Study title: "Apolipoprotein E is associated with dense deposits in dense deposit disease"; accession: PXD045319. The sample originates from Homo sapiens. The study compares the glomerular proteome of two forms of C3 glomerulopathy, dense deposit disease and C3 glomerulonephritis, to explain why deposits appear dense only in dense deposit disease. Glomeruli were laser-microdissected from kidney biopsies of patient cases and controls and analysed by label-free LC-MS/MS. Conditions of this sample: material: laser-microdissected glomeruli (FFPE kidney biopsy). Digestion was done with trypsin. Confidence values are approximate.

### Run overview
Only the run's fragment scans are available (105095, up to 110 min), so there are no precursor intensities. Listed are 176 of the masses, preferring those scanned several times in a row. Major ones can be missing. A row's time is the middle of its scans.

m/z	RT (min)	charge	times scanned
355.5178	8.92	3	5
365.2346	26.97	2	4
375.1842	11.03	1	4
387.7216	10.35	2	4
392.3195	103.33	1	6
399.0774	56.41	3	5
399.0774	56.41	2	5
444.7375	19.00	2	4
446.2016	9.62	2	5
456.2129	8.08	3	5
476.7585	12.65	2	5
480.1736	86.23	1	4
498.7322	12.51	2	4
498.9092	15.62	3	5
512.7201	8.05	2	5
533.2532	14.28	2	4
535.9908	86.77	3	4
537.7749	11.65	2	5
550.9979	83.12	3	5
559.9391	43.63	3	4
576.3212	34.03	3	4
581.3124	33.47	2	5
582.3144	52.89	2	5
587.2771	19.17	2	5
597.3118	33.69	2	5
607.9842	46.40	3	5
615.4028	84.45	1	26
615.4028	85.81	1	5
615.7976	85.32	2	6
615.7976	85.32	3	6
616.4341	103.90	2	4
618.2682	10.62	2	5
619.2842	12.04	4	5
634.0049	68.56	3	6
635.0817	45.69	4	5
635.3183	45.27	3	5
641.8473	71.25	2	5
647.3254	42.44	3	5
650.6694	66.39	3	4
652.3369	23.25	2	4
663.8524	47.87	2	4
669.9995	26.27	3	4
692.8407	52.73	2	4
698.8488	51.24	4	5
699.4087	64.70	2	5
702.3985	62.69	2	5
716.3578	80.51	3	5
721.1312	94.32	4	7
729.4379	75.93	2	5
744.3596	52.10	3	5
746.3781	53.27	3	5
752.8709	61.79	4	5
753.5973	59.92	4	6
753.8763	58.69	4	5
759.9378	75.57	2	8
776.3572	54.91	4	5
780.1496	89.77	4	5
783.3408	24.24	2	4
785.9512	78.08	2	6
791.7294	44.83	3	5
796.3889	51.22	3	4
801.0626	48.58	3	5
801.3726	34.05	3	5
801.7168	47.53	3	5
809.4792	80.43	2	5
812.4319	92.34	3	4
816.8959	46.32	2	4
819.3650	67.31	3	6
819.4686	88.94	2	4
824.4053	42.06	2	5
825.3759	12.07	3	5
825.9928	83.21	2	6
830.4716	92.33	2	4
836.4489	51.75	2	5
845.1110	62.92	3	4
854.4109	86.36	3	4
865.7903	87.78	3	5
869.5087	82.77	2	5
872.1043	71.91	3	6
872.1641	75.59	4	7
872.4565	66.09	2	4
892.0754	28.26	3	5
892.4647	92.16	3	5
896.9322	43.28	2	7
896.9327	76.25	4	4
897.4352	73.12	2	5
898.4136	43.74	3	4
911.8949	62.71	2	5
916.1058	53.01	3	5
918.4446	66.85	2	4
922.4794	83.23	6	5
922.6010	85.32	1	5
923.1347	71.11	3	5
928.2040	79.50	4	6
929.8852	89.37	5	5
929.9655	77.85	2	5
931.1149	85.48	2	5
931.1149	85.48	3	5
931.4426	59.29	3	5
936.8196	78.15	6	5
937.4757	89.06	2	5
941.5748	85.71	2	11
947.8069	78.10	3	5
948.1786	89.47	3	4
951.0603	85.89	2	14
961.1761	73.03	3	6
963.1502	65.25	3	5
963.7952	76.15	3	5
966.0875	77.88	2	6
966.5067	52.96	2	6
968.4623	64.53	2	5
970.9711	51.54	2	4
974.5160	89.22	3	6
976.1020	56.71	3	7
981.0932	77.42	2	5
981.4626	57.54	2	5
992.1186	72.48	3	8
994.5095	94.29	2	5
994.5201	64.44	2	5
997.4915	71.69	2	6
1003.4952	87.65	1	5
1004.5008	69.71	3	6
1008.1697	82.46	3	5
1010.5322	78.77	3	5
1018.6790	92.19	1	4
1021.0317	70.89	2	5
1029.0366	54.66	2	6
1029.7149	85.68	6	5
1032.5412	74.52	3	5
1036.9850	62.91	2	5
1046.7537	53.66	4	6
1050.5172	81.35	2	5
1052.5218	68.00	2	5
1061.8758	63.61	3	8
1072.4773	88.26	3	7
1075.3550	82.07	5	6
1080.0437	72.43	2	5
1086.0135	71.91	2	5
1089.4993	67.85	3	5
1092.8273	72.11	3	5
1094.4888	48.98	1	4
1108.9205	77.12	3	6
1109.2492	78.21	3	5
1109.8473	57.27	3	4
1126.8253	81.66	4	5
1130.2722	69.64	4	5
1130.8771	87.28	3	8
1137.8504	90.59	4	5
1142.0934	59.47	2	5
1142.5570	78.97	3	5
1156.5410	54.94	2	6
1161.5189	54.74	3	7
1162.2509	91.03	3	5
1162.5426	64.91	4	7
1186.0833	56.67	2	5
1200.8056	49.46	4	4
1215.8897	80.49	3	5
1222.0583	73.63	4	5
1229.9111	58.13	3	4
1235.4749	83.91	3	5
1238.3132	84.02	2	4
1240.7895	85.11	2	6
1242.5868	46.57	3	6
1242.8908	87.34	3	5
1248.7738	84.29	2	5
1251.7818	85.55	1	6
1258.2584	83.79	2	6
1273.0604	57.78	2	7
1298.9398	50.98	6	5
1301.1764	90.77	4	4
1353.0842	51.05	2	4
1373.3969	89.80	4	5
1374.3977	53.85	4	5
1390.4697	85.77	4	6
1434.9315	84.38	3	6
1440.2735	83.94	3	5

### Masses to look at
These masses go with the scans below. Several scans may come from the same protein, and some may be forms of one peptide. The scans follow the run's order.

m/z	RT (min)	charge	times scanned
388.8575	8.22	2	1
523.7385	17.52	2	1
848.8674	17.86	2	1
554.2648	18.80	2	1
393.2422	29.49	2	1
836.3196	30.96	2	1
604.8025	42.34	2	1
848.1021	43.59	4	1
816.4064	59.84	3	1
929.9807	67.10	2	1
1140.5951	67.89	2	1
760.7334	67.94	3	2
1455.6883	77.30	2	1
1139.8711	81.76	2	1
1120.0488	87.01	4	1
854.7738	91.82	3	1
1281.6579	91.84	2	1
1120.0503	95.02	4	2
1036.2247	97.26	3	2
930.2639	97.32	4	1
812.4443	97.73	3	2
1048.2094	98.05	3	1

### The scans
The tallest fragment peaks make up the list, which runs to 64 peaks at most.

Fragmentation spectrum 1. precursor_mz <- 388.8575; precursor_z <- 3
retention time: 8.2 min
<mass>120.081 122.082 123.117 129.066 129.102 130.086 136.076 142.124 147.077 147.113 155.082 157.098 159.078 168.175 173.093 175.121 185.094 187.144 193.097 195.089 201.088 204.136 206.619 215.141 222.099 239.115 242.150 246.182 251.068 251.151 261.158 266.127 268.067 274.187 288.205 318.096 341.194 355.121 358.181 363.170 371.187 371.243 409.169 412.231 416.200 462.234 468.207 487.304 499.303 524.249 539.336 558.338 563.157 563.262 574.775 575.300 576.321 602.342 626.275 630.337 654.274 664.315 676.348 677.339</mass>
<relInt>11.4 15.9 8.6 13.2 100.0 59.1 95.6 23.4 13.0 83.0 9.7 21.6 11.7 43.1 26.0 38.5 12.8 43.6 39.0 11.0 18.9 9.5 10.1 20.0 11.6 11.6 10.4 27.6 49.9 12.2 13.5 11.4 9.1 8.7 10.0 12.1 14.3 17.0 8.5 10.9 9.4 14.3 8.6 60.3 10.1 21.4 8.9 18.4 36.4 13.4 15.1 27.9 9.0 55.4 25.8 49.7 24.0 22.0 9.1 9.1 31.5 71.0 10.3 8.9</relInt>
Candidate sequences:
  GC[+57.0215]HLEGVAGHK (prob. 99%)
Protein: Endoglin (ENG, P17813)
Assignments: 129.10 (y1-H2O); 147.11 (y1); 412.23 (y4); 130.09 (y1-NH3); 654.27 (b6); 355.12 (b3); 341.19 (y3); 206.62 (y4^2); 626.28 (a6); 468.21 (b4)

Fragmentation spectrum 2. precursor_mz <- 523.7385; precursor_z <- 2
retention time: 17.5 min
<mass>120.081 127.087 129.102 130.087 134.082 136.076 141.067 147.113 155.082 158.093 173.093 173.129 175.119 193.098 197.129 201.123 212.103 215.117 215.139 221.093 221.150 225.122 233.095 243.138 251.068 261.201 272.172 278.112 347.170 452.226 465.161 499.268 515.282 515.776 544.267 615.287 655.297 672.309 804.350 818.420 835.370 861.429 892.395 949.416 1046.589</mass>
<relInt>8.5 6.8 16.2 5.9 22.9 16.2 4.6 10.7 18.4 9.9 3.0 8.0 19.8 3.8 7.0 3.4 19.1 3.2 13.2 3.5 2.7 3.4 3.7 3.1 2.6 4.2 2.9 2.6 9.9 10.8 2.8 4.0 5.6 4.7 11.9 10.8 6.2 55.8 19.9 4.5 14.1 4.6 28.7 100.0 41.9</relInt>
Candidate sequences:
  PGGYGYGYGR (prob. 99%)
Protein: RNA-binding protein 3 (RBM3, P98179)
Assignments: 949.42 (y9); 672.31 (y6); 892.40 (y8); 175.12 (y1); 212.10 (b3); 155.08 (b2); 136.08 (imm Y); 835.37 (y7); 615.29 (y5); 452.23 (y4); 158.09 (y1-NH3); 127.09 (a2); 193.10 (int. GY-CO); 221.09 (int. GY); 278.11 (int. GGY)

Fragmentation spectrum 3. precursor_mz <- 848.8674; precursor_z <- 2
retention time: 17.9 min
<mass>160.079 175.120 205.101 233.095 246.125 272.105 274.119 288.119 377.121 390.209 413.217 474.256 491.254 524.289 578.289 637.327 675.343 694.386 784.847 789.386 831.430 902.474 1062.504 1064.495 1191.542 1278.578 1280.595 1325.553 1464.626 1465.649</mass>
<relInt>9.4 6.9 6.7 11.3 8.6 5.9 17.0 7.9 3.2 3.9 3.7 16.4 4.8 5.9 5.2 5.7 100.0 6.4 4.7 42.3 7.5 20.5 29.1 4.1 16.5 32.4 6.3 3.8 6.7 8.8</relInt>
Candidate sequences:
  MTGESEC[+57.0215]LNPSTQSR (prob. 99%)
Protein: STE20-like serine/threonine-protein kinase (SLK, Q9H2G2)
Assignments: 675.34 (y6); 789.39 (y7); 1278.58 (y11); 1062.50 (y9); 902.47 (y8); 1191.54 (y10); 233.10 (b2); 288.12 (int. TGE); 175.12 (y1); 205.10 (a2); 1464.63 (y13); 272.11 (b3-H2O); 578.29 (y5); 491.25 (y4); 390.21 (y3)

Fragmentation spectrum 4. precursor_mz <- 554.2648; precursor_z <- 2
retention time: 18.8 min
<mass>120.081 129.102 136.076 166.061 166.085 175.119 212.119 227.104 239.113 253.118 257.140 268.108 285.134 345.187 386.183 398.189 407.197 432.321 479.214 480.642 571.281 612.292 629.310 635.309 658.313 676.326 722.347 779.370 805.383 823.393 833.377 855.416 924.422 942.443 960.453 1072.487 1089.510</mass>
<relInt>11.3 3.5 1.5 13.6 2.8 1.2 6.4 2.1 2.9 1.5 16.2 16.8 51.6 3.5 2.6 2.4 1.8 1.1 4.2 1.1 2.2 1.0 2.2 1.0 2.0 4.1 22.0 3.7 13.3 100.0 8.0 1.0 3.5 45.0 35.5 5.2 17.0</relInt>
Candidate sequences:
  FHTSRPESF (prob. 99%)
Protein: Laminin subunit gamma-1 (LAMC1, P11047) (or a close relative)
Assignments: 823.39 (y7); 285.13 (b2); 942.44 (b8); 960.45 (y8); 722.35 (y6); 257.14 (a2); 805.38 (y7-H2O); 120.08 (imm F); 479.21 (y4); 345.19 (int. TSR); 239.11 (int. HT); 166.09 (y1); 386.18 (b3); 629.31 (b5); 227.10 (int. PE); 253.12 (y2); 612.29 (b5-NH3); 635.31 (y5); 855.42 (b7)

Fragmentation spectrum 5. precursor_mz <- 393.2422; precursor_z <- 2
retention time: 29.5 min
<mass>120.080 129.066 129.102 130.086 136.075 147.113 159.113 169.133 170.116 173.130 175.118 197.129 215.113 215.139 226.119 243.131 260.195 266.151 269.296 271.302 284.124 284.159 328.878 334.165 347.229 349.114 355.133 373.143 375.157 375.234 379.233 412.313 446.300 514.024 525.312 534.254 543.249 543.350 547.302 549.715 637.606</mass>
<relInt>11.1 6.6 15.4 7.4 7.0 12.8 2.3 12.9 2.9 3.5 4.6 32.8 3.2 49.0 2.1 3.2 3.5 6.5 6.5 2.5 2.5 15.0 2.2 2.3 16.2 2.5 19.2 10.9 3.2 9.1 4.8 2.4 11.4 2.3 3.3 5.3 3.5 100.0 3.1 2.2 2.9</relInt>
Candidate sequences:
  EIPVSIK (prob. 99%)
Protein: STE20-like serine/threonine-protein kinase (SLK, Q9H2G2)
Assignments: 543.35 (y5); 215.14 (a2); 197.13 (int. PV); 347.23 (y3); 129.10 (y1-H2O); 284.16 (int. PVS); 169.13 (int. PV-CO); 147.11 (y1); 446.30 (y4); 130.09 (y1-NH3); 266.15 (int. PVS-H2O); 260.20 (y2); 243.13 (b2)

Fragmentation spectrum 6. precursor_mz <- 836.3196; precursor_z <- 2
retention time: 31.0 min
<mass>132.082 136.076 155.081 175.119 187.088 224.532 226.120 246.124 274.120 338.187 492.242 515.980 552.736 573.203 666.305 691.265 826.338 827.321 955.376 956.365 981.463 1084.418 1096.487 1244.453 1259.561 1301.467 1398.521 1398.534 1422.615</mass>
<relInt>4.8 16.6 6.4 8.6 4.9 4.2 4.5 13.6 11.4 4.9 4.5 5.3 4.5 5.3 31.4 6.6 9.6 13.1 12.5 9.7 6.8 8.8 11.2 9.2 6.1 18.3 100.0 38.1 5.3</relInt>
Candidate sequences:
  SWPGC[+57.0215]Q[+0.9840]EC[+57.0215]PAC[+57.0215]YR (prob. 99%)
Protein: Laminin subunit gamma-1 (LAMC1, P11047)
Assignments: 1398.52 (y11); 666.31 (y5); 1301.47 (y10); 136.08 (imm Y); 246.12 (a2); 827.32 (precursor-H2O^2); 955.38 (y7); 274.12 (b2); 826.34 (y6); 1244.45 (y9); 1084.42 (y8); 175.12 (y1); 155.08 (int. PG); 338.19 (y2)

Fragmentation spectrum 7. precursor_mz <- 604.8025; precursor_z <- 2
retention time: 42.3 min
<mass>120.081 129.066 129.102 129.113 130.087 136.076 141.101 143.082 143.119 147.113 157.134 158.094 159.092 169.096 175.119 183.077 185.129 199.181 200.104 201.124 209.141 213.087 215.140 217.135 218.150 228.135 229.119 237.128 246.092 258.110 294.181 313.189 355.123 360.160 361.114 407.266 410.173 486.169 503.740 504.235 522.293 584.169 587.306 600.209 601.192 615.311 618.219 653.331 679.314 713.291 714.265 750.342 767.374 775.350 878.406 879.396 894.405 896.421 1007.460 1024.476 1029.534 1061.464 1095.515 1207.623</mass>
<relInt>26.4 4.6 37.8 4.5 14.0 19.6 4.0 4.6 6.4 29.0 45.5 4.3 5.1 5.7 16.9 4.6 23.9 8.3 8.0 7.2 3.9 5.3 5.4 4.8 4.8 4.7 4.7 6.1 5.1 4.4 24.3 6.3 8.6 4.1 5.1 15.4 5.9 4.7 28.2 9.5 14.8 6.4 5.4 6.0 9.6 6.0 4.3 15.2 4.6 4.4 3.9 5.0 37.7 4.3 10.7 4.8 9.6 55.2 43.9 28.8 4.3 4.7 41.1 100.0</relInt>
Candidate sequences:
  LAQENMDLFK (prob. 99%)
Protein: Catenin alpha-1 (CTNNA1, P35221)
Assignments: 896.42 (y7); 157.13 (a2); 1007.46 (y8-NH3); 1095.52 (y9); 129.10 (y1-H2O); 767.37 (y6); 147.11 (y1); 1024.48 (y8); 503.74 (y8-H2O^2); 120.08 (imm F); 294.18 (y2); 185.13 (b2); 407.27 (y3); 653.33 (y5); 522.29 (y4); 130.09 (y1-NH3); 878.41 (y7-H2O); 200.10 (int. AQ); 201.12 (int. DL-CO); 313.19 (b3); 246.09 (int. NM); 750.34 (y6-NH3); 879.40 (y7-NH3); 229.12 (int. DL); 258.11 (int. QE); 360.16 (int. MDL)

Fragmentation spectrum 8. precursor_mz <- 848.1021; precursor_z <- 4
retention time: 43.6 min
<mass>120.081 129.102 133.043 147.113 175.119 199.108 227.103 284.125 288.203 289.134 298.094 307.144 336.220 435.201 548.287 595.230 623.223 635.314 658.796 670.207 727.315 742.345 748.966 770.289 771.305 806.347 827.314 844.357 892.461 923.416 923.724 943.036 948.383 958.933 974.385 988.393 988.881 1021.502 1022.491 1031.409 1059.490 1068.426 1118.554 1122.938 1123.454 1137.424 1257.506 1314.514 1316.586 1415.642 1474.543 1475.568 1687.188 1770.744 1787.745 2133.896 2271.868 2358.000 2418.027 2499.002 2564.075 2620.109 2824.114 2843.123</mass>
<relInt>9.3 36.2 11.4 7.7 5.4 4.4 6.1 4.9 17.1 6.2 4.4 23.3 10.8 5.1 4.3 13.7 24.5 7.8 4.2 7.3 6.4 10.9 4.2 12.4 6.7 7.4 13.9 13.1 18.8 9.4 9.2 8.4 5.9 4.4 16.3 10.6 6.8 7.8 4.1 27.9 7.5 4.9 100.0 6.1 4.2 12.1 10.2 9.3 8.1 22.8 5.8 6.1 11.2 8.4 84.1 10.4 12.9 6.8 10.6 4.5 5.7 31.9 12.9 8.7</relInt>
Candidate sequences:
  C[+39.9949]EVNHFGFGPEGC[+57.0215]KPC[+57.0215]DC[+57.0215]HPEGSLSLQC[+57.0215]K (prob. 70%)
Protein: Laminin subunit gamma-1 (LAMC1, P11047), if the peptide is right
Assignments: 1118.55 (y10); 1787.75 (y15); 129.10 (y1-H2O); 2620.11 (y23); 1031.41 (b9); 623.22 (b5); 307.14 (y2); 1415.64 (y12); 892.46 (y8); 974.39 (b8); 827.31 (b7); 595.23 (a5); 2271.87 (b19); 2824.11 (b25-H2O); 770.29 (b6); 133.04 (imm C(cam)); 1257.51 (b11); 120.08 (imm F); 1314.51 (b12); 1770.74 (y15-NH3); 1021.50 (y9); 635.31 (y5); 147.11 (y1); 670.21 (int. PC[+57.0215]DC[+57.0215]H); 289.13 (y2-H2O); 227.10 (int. PE); 1474.54 (b13); 435.20 (y3); 284.13 (int. GPE); 199.11 (int. PE-CO); 548.29 (y4)

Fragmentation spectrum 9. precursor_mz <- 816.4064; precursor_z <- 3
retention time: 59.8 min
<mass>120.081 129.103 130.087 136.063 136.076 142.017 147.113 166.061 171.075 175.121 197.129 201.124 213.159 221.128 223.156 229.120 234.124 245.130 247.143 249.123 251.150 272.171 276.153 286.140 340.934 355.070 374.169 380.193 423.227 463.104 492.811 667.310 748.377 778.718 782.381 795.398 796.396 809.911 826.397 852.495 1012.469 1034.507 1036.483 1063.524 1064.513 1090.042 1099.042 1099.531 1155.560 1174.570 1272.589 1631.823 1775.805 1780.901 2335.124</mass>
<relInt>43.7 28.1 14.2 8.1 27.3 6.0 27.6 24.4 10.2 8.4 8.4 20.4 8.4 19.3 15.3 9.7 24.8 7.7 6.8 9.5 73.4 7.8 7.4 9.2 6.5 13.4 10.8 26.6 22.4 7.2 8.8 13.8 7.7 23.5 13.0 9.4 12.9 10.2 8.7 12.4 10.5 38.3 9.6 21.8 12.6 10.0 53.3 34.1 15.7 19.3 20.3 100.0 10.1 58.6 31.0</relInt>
Candidate sequences:
  LHEATDYPWRPALTPFEFQ[+0.9840]K (prob. 90%)
Protein: Laminin subunit gamma-1 (LAMC1, P11047)
Assignments: 251.15 (b2); 1780.90 (y14); 1099.04 (y18^2); 120.08 (imm F); 1034.51 (y17^2); 129.10 (y1-H2O); 147.11 (y1); 136.08 (imm Y); 380.19 (b3); 778.72 (y19^3); 423.23 (y3); 223.16 (a2); 130.09 (y1-NH3); 667.31 (b6); 796.40 (y6); 1064.51 (y9-NH3); 374.17 (int. PFE); 1090.04 (y18-H2O^2); 245.13 (int. PF); 276.15 (y2)

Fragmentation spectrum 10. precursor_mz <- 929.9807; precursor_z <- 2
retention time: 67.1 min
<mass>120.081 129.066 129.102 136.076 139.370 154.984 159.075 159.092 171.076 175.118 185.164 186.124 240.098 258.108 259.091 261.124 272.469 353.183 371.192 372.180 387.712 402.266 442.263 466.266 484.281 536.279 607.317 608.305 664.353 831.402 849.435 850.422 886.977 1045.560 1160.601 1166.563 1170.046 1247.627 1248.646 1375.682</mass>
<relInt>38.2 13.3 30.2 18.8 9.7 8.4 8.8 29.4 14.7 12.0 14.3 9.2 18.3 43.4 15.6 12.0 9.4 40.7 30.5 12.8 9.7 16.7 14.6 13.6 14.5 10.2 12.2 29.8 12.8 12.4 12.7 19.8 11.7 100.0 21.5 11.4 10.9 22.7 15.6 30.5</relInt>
Candidate sequences:
  EQLLQSN[+0.9840]PVLEAFGNAK (prob. 99%)
Protein: Unconventional myosin-Ib (MYO1B, O43795) (or a close relative)
Assignments: 1045.56 (y10); 258.11 (b2); 353.18 (b3-H2O); 120.08 (imm F); 1375.68 (y13); 371.19 (b3); 129.10 (y1-H2O); 1247.63 (y12); 1160.60 (y11); 240.10 (b2-H2O); 442.26 (int. LLQS); 484.28 (b4); 466.27 (b4-H2O); 372.18 (y4-NH3); 849.44 (y8); 607.32 (y6); 536.28 (y5)

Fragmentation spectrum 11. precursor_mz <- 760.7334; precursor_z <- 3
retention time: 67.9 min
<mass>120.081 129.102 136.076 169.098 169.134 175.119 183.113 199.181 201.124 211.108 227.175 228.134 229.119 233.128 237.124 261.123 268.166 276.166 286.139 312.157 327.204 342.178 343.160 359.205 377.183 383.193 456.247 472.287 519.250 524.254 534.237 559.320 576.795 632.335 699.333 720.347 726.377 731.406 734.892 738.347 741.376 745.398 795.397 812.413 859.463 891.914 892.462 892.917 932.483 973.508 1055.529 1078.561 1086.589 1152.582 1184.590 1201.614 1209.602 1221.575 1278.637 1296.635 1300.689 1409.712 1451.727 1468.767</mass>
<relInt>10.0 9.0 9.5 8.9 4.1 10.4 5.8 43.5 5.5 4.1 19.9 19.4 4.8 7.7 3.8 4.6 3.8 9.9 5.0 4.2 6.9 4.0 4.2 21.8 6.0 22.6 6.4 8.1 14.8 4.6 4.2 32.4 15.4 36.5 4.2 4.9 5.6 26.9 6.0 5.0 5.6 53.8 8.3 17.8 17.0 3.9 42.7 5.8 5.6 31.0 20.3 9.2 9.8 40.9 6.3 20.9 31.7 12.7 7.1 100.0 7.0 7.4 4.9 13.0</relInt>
Candidate sequences:
  LNVEVDAAPAVDLNQVLNETR (prob. 99%)
Protein: Keratin, type I cuticular Ha3-II (KRT33B, Q14525) (or a close relative), a common contaminant
Assignments: 632.34 (y5); 973.51 (y8); 731.41 (y6); 383.19 (int. PAVD); 1201.61 (y10); 228.13 (b2); 812.41 (b8); 859.46 (y7); 519.25 (y4); 1468.77 (y13); 175.12 (y1); 276.17 (y2); 1086.59 (y9); 795.40 (b8-NH3); 1300.69 (y11); 327.20 (b3); 456.25 (b4); 1184.59 (y10-NH3); 734.89 (y13^2); 741.38 (b7); 726.38 (y13-NH3^2); 286.14 (int. VDA); 1451.73 (y13-NH3); 343.16 (int. NVE); 211.11 (b2-NH3); 342.18 (int. NQV); 268.17 (int. PAV)

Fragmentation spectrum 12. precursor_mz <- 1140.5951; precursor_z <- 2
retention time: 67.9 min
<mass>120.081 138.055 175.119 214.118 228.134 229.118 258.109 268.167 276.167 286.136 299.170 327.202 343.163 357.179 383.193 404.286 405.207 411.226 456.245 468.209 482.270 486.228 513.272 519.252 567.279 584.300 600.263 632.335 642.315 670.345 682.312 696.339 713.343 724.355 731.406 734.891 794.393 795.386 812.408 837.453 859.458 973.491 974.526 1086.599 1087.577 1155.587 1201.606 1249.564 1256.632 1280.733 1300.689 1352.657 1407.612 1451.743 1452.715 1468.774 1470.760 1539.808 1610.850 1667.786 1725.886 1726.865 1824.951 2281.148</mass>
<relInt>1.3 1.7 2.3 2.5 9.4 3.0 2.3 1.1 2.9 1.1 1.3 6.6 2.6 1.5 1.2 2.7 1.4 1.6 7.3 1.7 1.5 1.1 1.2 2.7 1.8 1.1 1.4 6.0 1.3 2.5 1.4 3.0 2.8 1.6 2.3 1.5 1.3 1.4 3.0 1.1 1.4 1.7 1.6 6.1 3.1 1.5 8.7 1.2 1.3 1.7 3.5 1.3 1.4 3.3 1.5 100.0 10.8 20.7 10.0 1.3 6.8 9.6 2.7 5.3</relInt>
Same neutral mass as scan 11, in a different charge state and at about the same time. Recurring here: that scan's y6, y7, y8, y9, y10, y11, y13 and y13^2.
Candidate sequences:
  LNVEVDAAPAVDLNQVLNETR (prob. 99%)
Protein: Keratin, type I cuticular Ha3-II (KRT33B, Q14525) (or a close relative), a common contaminant
Assignments: 1468.77 (y13); 1539.81 (y14); 1610.85 (y15); 228.13 (b2); 1201.61 (y10); 456.25 (b4); 1725.89 (y16); 327.20 (b3); 1086.60 (y9); 632.34 (y5); 1300.69 (y11); 1451.74 (y13-NH3); 812.41 (b8); 229.12 (int. VE); 276.17 (y2); 519.25 (y4); 1824.95 (y17); 343.16 (int. NVE); 214.12 (int. NV); 670.35 (b6); 258.11 (int. DAA); 731.41 (y6); 175.12 (y1); 973.49 (y8); 724.36 (b7-NH3); 357.18 (int. LNE); 734.89 (y13^2); 405.21 (y3); 859.46 (y7); 795.39 (b8-NH3); 794.39 (b8-H2O); 383.19 (int. PAVD); 268.17 (int. PAV)

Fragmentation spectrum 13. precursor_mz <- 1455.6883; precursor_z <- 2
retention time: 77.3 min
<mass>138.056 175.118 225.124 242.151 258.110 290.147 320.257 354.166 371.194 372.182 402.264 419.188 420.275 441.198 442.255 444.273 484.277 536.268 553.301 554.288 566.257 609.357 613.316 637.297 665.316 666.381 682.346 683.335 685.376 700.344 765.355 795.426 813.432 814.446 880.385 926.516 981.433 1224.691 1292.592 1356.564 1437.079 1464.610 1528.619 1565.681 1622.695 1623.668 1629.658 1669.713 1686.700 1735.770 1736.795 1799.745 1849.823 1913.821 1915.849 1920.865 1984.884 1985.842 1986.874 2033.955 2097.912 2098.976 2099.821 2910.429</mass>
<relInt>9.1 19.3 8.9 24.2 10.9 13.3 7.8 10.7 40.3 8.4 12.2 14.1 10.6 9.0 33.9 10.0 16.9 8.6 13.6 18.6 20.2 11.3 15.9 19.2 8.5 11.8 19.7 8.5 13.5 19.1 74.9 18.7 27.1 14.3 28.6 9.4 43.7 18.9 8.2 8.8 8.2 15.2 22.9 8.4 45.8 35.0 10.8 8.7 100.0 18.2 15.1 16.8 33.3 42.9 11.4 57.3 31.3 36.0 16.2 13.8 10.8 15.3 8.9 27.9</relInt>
Candidate sequences:
  LQELESLIANLGTGDEM[+15.9949]VTDQAFEDR (prob. 99%)
Protein: Laminin subunit gamma-1 (LAMC1, P11047)
Assignments: 1686.70 (y15); 765.36 (y6); 1920.87 (y18-CH4SO); 1622.70 (y15-CH4SO); 981.43 (y8); 1913.82 (y17); 371.19 (b3); 1849.82 (y17-CH4SO); 1984.88 (y18); 880.39 (y7); 813.43 (b7); 242.15 (b2); 1528.62 (y13); 566.26 (y4); 682.35 (b6-H2O); 175.12 (y1); 637.30 (y5); 700.34 (b6); 1224.69 (b11); 795.43 (b7-H2O); 1735.77 (y16-CH4SO); 484.28 (b4); 1799.75 (y16); 613.32 (b5); 419.19 (y3); 2033.96 (y19-CH4SO); 290.15 (y2); 258.11 (int. QE); 1629.66 (y14); 2097.91 (y19); 354.17 (b3-NH3); 926.52 (b8); 225.12 (b2-NH3); 1356.56 (y11); 683.34 (b6-NH3); 1565.68 (y14-CH4SO)

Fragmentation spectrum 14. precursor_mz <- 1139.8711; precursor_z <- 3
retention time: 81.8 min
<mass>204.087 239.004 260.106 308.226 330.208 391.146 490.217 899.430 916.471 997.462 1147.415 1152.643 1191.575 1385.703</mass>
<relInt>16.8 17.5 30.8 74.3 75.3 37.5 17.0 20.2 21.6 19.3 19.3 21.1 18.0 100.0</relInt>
Candidate sequences:
  VC[+57.0215]MVPMETSNLYLFDETPVC[+57.0215]IETETAPLR via the M+2 peak (prob. 60%)
Protein: Leucine-rich repeat transmembrane protein FLRT3 (FLRT3, Q9NZU0), if the peptide is right
Assignments: 1385.70 (y12); 391.15 (b3); 260.11 (b2); 916.47 (y8); 490.22 (b4)

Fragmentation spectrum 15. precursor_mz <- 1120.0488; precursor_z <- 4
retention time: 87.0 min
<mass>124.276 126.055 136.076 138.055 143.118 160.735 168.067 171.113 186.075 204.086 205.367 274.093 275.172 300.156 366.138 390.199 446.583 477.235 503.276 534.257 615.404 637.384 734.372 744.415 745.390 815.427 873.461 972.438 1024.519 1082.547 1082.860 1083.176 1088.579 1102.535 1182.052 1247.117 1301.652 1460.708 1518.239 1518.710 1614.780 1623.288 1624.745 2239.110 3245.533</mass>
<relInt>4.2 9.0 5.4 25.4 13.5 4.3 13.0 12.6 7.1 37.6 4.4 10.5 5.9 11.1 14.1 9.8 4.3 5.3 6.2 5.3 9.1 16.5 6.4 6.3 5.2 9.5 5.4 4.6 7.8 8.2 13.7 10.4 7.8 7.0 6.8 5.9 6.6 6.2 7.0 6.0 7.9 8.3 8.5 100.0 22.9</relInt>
Candidate sequences:
  AVEIYASVAQLSPLDSETLENEANNIKM[+15.9949]EAEN[+0.9840]LEQLIDQK (prob. 45%)
  AVEIYASVAQLSP[+15.9949]LDSETLENEANNIKMEAEN[+0.9840]LEQLIDQK (prob. 10%)
  AVEIYASVAQLSPLDSETLENEANN[+0.9840]IKM[+15.9949]EAENLEQLIDQK (prob. 10%)
  AVEIYASVAQLSPLDSETLEN[+0.9840]EANNIKM[+15.9949]EAENLEQLIDQK (prob. 10%)
Too few site-determining ions to place the modification firmly.
Protein: Laminin subunit gamma-1 (LAMC1, P11047), if the peptide is right
Assignments for the first candidate: 2239.11 (precursor^2); 3245.53 (y28); 143.12 (a2); 171.11 (b2); 300.16 (b3); 390.20 (y3); 815.43 (b8-H2O); 1623.29 (y28^2); 1614.78 (y28-NH3^2); 1301.65 (y11); 734.37 (b7); 744.42 (y6); 503.28 (y4); 1460.71 (y25^2); 275.17 (y2); 136.08 (imm Y); 873.46 (y7); 477.24 (int. EIYA)

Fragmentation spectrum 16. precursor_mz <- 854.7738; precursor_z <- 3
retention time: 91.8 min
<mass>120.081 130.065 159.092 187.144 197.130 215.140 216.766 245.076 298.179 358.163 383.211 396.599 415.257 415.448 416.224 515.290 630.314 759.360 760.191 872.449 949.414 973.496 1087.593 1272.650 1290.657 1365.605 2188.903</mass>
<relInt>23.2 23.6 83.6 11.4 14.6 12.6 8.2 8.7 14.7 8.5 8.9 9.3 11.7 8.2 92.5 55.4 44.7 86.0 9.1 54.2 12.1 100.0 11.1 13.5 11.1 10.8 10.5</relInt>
Candidate sequences:
  LTTVLNSGFLDEWLTLEDVPSGR (prob. 90%)
Protein: Extended synaptotagmin-1 (ESYT1, Q9BSJ8)
Assignments: 973.50 (y9); 416.22 (y4); 759.36 (y7); 159.09 (imm W); 515.29 (y5); 872.45 (y8); 630.31 (y6); 120.08 (imm F); 298.18 (b3-H2O); 197.13 (b2-H2O); 1272.65 (y11); 215.14 (b2); 415.26 (b4); 187.14 (a2); 1290.66 (b12); 245.08 (int. DE); 358.16 (int. LDE)

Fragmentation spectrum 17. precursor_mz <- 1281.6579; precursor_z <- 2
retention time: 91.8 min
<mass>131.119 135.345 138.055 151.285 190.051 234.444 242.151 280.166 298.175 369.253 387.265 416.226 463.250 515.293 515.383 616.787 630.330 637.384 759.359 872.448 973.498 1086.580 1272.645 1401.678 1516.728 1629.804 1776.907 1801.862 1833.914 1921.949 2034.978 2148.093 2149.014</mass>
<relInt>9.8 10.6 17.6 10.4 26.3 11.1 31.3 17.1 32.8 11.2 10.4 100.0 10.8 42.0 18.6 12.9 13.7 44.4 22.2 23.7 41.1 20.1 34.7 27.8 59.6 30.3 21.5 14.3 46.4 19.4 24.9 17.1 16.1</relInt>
Same neutral mass as scan 16, at another charge and at about the same time. Recurring here: that scan's y4, y5, y7, y8, y9 and y11.
Candidate sequences:
  LTTVLNSGFLDEWLTLEDVPSGR (prob. 99%)
Protein: Extended synaptotagmin-1 (ESYT1, Q9BSJ8)
Assignments: 416.23 (y4); 1516.73 (y13); 1833.91 (y16); 515.29 (y5); 973.50 (y9); 1272.65 (y11); 298.18 (b3-H2O); 1629.80 (y14); 1401.68 (y12); 2034.98 (y18); 872.45 (y8); 759.36 (y7); 1776.91 (y15); 1086.58 (y10); 2148.09 (y19); 630.33 (y6)

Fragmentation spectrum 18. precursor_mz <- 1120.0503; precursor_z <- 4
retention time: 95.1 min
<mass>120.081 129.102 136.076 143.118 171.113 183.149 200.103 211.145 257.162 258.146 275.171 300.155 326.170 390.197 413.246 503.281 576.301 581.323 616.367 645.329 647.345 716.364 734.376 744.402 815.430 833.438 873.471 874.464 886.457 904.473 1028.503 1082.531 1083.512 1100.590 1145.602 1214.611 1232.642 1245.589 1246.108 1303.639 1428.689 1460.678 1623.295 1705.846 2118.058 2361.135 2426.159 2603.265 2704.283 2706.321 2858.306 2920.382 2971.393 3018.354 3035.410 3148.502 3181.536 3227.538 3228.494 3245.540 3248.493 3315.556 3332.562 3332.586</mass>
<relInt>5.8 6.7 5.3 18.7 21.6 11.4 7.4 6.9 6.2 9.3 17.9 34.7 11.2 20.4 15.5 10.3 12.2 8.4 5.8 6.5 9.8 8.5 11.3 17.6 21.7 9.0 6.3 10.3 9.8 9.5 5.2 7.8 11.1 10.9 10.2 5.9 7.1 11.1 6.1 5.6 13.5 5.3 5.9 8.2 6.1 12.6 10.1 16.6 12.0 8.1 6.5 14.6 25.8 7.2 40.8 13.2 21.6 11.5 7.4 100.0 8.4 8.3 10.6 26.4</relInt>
Candidate sequences:
  AVEIYASVAQLSPLDSETLENEAN[+0.9840]NIKM[+15.9949]EAENLEQLIDQK (prob. 30%)
  AVEIYASVAQLSPLDSETLENEANN[+0.9840]IKM[+15.9949]EAENLEQLIDQK (prob. 30%)
  AVEIYASVAQLSPLDSETLEN[+0.9840]EANNIKM[+15.9949]EAENLEQLIDQK (prob. 20%)
  AVEIYASVAQLSPLDSETLENEANNIKM[+15.9949]EAEN[+0.9840]LEQLIDQK (prob. 5%)
Too few site-determining ions to place the modification firmly.
Protein: Laminin subunit gamma-1 (LAMC1, P11047)
Assignments for the first candidate: 3245.54 (y28); 3035.41 (y26); 300.16 (b3); 2971.39 (y26-CH4SO); 815.43 (b8-H2O); 171.11 (b2); 3181.54 (y28-CH4SO); 390.20 (y3); 143.12 (a2); 275.17 (y2); 2603.27 (y22); 413.25 (b4); 2920.38 (y25); 1428.69 (y25-CH4SO^2); 3148.50 (y27); 2361.14 (y20); 576.30 (b5); 2704.28 (y23); 3227.54 (y28-H2O); 183.15 (int. PL-CO); 734.38 (b7); 326.17 (int. PLD); 1245.59 (y21^2); 1100.59 (y9); 3332.56 (y29); 503.28 (y4); 1145.60 (b11); 2426.16 (y21-CH4SO); 647.35 (b6); 886.46 (b9-H2O); 904.47 (b9); 258.15 (y2-NH3); 833.44 (b8); 716.36 (b7-H2O); 3248.49 (b30); 3315.56 (y29-NH3); 1082.53 (y28^3); 3228.49 (y28-NH3); 200.10 (int. AQ); 3018.35 (y26-NH3); 1232.64 (b12); 211.15 (int. PL); 129.10 (y1-H2O); 873.47 (y7); 257.16 (y2-H2O); 2118.06 (y18); 1623.30 (y28^2); 616.37 (y5); 136.08 (imm Y); 1460.68 (y25^2)

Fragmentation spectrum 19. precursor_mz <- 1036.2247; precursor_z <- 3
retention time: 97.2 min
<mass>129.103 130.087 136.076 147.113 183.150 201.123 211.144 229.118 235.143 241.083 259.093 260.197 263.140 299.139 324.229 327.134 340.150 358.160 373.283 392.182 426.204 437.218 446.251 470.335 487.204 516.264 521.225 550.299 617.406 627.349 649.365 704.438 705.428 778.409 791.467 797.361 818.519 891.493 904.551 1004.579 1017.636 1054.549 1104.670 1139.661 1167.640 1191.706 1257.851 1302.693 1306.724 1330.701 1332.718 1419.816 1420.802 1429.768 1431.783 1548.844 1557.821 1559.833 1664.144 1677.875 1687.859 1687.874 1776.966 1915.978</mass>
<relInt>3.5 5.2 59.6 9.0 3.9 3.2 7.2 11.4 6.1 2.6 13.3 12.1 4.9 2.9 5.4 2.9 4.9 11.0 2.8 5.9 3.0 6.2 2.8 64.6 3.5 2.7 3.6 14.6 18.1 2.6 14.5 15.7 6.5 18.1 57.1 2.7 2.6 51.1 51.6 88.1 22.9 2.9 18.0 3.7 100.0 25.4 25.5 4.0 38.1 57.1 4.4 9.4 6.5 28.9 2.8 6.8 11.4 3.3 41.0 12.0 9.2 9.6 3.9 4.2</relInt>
Candidate sequences:
  ADIHLVELLYYVEELDSSLISSFPLLK (prob. 99%)
Protein: Glutathione S-transferase A1 (GSTA1, P08263) (or a close relative)
Assignments: 1167.64 (b10); 1004.58 (b9); 470.34 (y4); 136.08 (imm Y); 1330.70 (b11); 791.47 (y7); 904.55 (y8); 891.49 (b8); 1306.72 (y12); 1429.77 (b12); 1191.71 (y11); 1017.64 (y9); 617.41 (y5); 778.41 (b7); 1104.67 (y10); 704.44 (y6); 550.30 (b5); 649.37 (b6); 259.09 (int. EE); 260.20 (y2); 1677.88 (y15); 229.12 (int. DI); 358.16 (int. VEE); 1419.82 (y13); 1687.86 (b14); 147.11 (y1); 211.14 (int. PL); 1548.84 (y14); 437.22 (b4); 235.14 (int. YV-CO); 392.18 (int. YVE); 324.23 (int. PLL); 130.09 (y1-NH3); 340.15 (int. VEE-H2O); 263.14 (int. YV); 1915.98 (b16); 183.15 (int. PL-CO); 1776.97 (y16); 521.23 (int. YVEE); 129.10 (y1-H2O); 487.20 (int. EELD); 201.12 (int. SL); 426.20 (int. YYV); 299.14 (int. YY-CO); 327.13 (int. YY); 373.28 (y3); 446.25 (b8^2); 241.08 (int. EE-H2O)

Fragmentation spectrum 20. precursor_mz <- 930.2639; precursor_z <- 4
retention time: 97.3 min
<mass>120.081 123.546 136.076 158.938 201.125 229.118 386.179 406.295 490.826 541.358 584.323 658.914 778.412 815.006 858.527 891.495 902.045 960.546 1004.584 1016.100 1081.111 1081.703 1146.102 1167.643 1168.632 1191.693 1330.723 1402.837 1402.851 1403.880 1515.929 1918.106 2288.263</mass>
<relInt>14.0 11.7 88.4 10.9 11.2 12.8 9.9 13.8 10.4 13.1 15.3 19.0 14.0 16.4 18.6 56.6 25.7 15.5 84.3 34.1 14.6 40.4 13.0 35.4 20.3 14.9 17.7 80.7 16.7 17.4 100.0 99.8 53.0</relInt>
Candidate sequences:
  ADIHLVELLYYVEELDSSLISSFPLLKALK[+42.0106]TR (prob. 25%)
  ADIHLVELLYYVEELDSSLISSFPLLK[+42.0106]ALKTR (prob. 15%)
Too few site-determining ions to place the modification firmly.
Protein: Glutathione S-transferase A1 (GSTA1, P08263) (or a close relative), if the peptide is right
Assignments for the first candidate: 1515.93 (y13); 1918.11 (y17); 136.08 (imm Y); 1004.58 (b9); 1402.84 (y12); 891.50 (b8); 1081.70 (y9); 1167.64 (b10); 1016.10 (y18^2); 902.05 (y16^2); 858.53 (y15^2); 1330.72 (b11); 815.01 (y14^2); 584.32 (b10^2); 120.08 (imm F); 778.41 (b7); 541.36 (y9^2); 229.12 (int. DI); 201.13 (int. SL)

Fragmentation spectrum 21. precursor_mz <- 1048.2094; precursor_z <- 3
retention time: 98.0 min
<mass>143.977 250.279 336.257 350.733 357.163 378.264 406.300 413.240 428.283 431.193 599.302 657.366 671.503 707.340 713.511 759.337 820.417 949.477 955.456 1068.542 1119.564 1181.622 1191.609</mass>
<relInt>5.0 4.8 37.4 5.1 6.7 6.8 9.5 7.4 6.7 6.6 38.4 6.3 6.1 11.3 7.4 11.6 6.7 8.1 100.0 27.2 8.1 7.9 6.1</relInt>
Candidate sequences:
  ALIDMYIEGIADLGEMILLLPVC[+57.0215]PPEEK (prob. 90%)
Protein: Glutathione S-transferase A1 (GSTA1, P08263)
Assignments: 955.46 (y8); 599.30 (y5); 1068.54 (y9); 759.34 (y6); 707.34 (b6); 949.48 (b8); 1119.56 (b10); 1181.62 (y10); 413.24 (b4); 820.42 (b7); 431.19 (int. LGEM)

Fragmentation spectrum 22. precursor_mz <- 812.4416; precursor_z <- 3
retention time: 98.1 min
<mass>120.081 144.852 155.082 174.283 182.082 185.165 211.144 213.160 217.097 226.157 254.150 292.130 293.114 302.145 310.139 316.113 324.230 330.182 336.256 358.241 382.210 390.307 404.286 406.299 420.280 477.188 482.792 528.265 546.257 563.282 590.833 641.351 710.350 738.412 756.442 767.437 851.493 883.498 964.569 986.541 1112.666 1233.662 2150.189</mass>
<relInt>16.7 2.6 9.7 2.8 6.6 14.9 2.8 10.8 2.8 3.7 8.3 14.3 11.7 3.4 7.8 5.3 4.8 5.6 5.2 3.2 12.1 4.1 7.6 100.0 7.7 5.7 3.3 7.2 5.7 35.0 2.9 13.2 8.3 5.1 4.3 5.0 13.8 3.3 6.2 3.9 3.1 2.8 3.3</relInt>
Candidate sequences:
  LVAEDIPLLFSLLSDVFPGVQY (prob. 90%)
Protein: Cytoplasmic dynein 1 heavy chain 1 (DYNC1H1, Q14204)
Assignments: 563.28 (y5); 120.08 (imm F); 185.17 (a2); 292.13 (y2-H2O); 851.49 (b8); 641.35 (b6); 382.21 (int. PGVQ); 293.11 (y2-NH3); 213.16 (b2); 155.08 (int. PG); 254.15 (int. PGV); 710.35 (y6); 310.14 (y2); 528.27 (b5); 182.08 (y1); 964.57 (b9); 546.26 (y5-NH3); 316.11 (int. AED); 738.41 (b7); 324.23 (int. IPL); 211.14 (int. IP)

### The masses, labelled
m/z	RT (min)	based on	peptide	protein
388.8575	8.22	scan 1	GC[+57.0215]HLEGVAGHK	ENG
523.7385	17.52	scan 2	PGGYGYGYGR	RBM3
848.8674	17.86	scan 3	MTGESEC[+57.0215]LNPSTQSR	SLK
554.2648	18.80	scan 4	FHTSRPESF	LAMC1 (or a close relative)
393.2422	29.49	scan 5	EIPVSIK	SLK
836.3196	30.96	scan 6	SWPGC[+57.0215]Q[+0.9840]EC[+57.0215]PAC[+57.0215]YR	LAMC1
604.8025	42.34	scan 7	LAQENMDLFK	CTNNA1
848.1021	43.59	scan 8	C[+39.9949]EVNHFGFGPEGC[+57.0215]KPC[+57.0215]DC[+57.0215]HPEGSLSLQC[+57.0215]K (uncertain)	LAMC1, if the peptide is right
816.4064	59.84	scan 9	LHEATDYPWRPALTPFEFQ[+0.9840]K	LAMC1
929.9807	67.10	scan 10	EQLLQSN[+0.9840]PVLEAFGNAK	MYO1B (or a close relative)
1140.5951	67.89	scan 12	LNVEVDAAPAVDLNQVLNETR	KRT33B (or a close relative), a contaminant
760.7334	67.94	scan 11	LNVEVDAAPAVDLNQVLNETR	KRT33B (or a close relative), a contaminant
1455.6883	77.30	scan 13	LQELESLIANLGTGDEM[+15.9949]VTDQAFEDR	LAMC1
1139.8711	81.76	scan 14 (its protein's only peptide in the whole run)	VC[+57.0215]MVPMETSNLYLFDETPVC[+57.0215]IETETAPLR via the M+2 peak (uncertain)	FLRT3, if the peptide is right (rests on one peptide)
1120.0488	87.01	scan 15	AVEIYASVAQLSPLDSETLENEANNIKM[+15.9949]EAEN[+0.9840]LEQLIDQK (only a guess)	LAMC1, if the peptide is right
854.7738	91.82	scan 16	LTTVLNSGFLDEWLTLEDVPSGR	ESYT1
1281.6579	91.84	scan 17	LTTVLNSGFLDEWLTLEDVPSGR	ESYT1
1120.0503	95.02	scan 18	AVEIYASVAQLSPLDSETLENEAN[+0.9840]NIKM[+15.9949]EAENLEQLIDQK (site uncertain)	LAMC1
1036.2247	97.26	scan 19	ADIHLVELLYYVEELDSSLISSFPLLK	GSTA1 (or a close relative)
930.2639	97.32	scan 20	ADIHLVELLYYVEELDSSLISSFPLLKALK[+42.0106]TR (only a guess)	GSTA1 (or a close relative), if the peptide is right
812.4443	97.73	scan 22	LVAEDIPLLFSLLSDVFPGVQY	DYNC1H1
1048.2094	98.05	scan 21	ALIDMYIEGIADLGEMILLLPVC[+57.0215]PPEEK	GSTA1

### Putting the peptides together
- Scans 3 and 5: 2 peptides of STE20-like serine/threonine-protein kinase (SLK, Q9H2G2). These scans cover residues 685-691 and 1206-1220 of its 1235 residues.
- Scans 4, 6, 9, 13 and 18: 5 peptides of Laminin subunit gamma-1 (LAMC1, P11047). These scans cover residues 152-160, 627-646, 1024-1036, 1049-1074 and 1264-1303 of its 1609 residues. 1 of the peptides could also come from a close relative. Scans 8 and 15 may belong here too.
- Scans 19 and 21: 2 peptides of Glutathione S-transferase A1 (GSTA1, P08263). These scans cover residues 90-117 and 156-182 of its 222 residues. 1 of the peptides could also come from a close relative. Scan 20 may belong here too.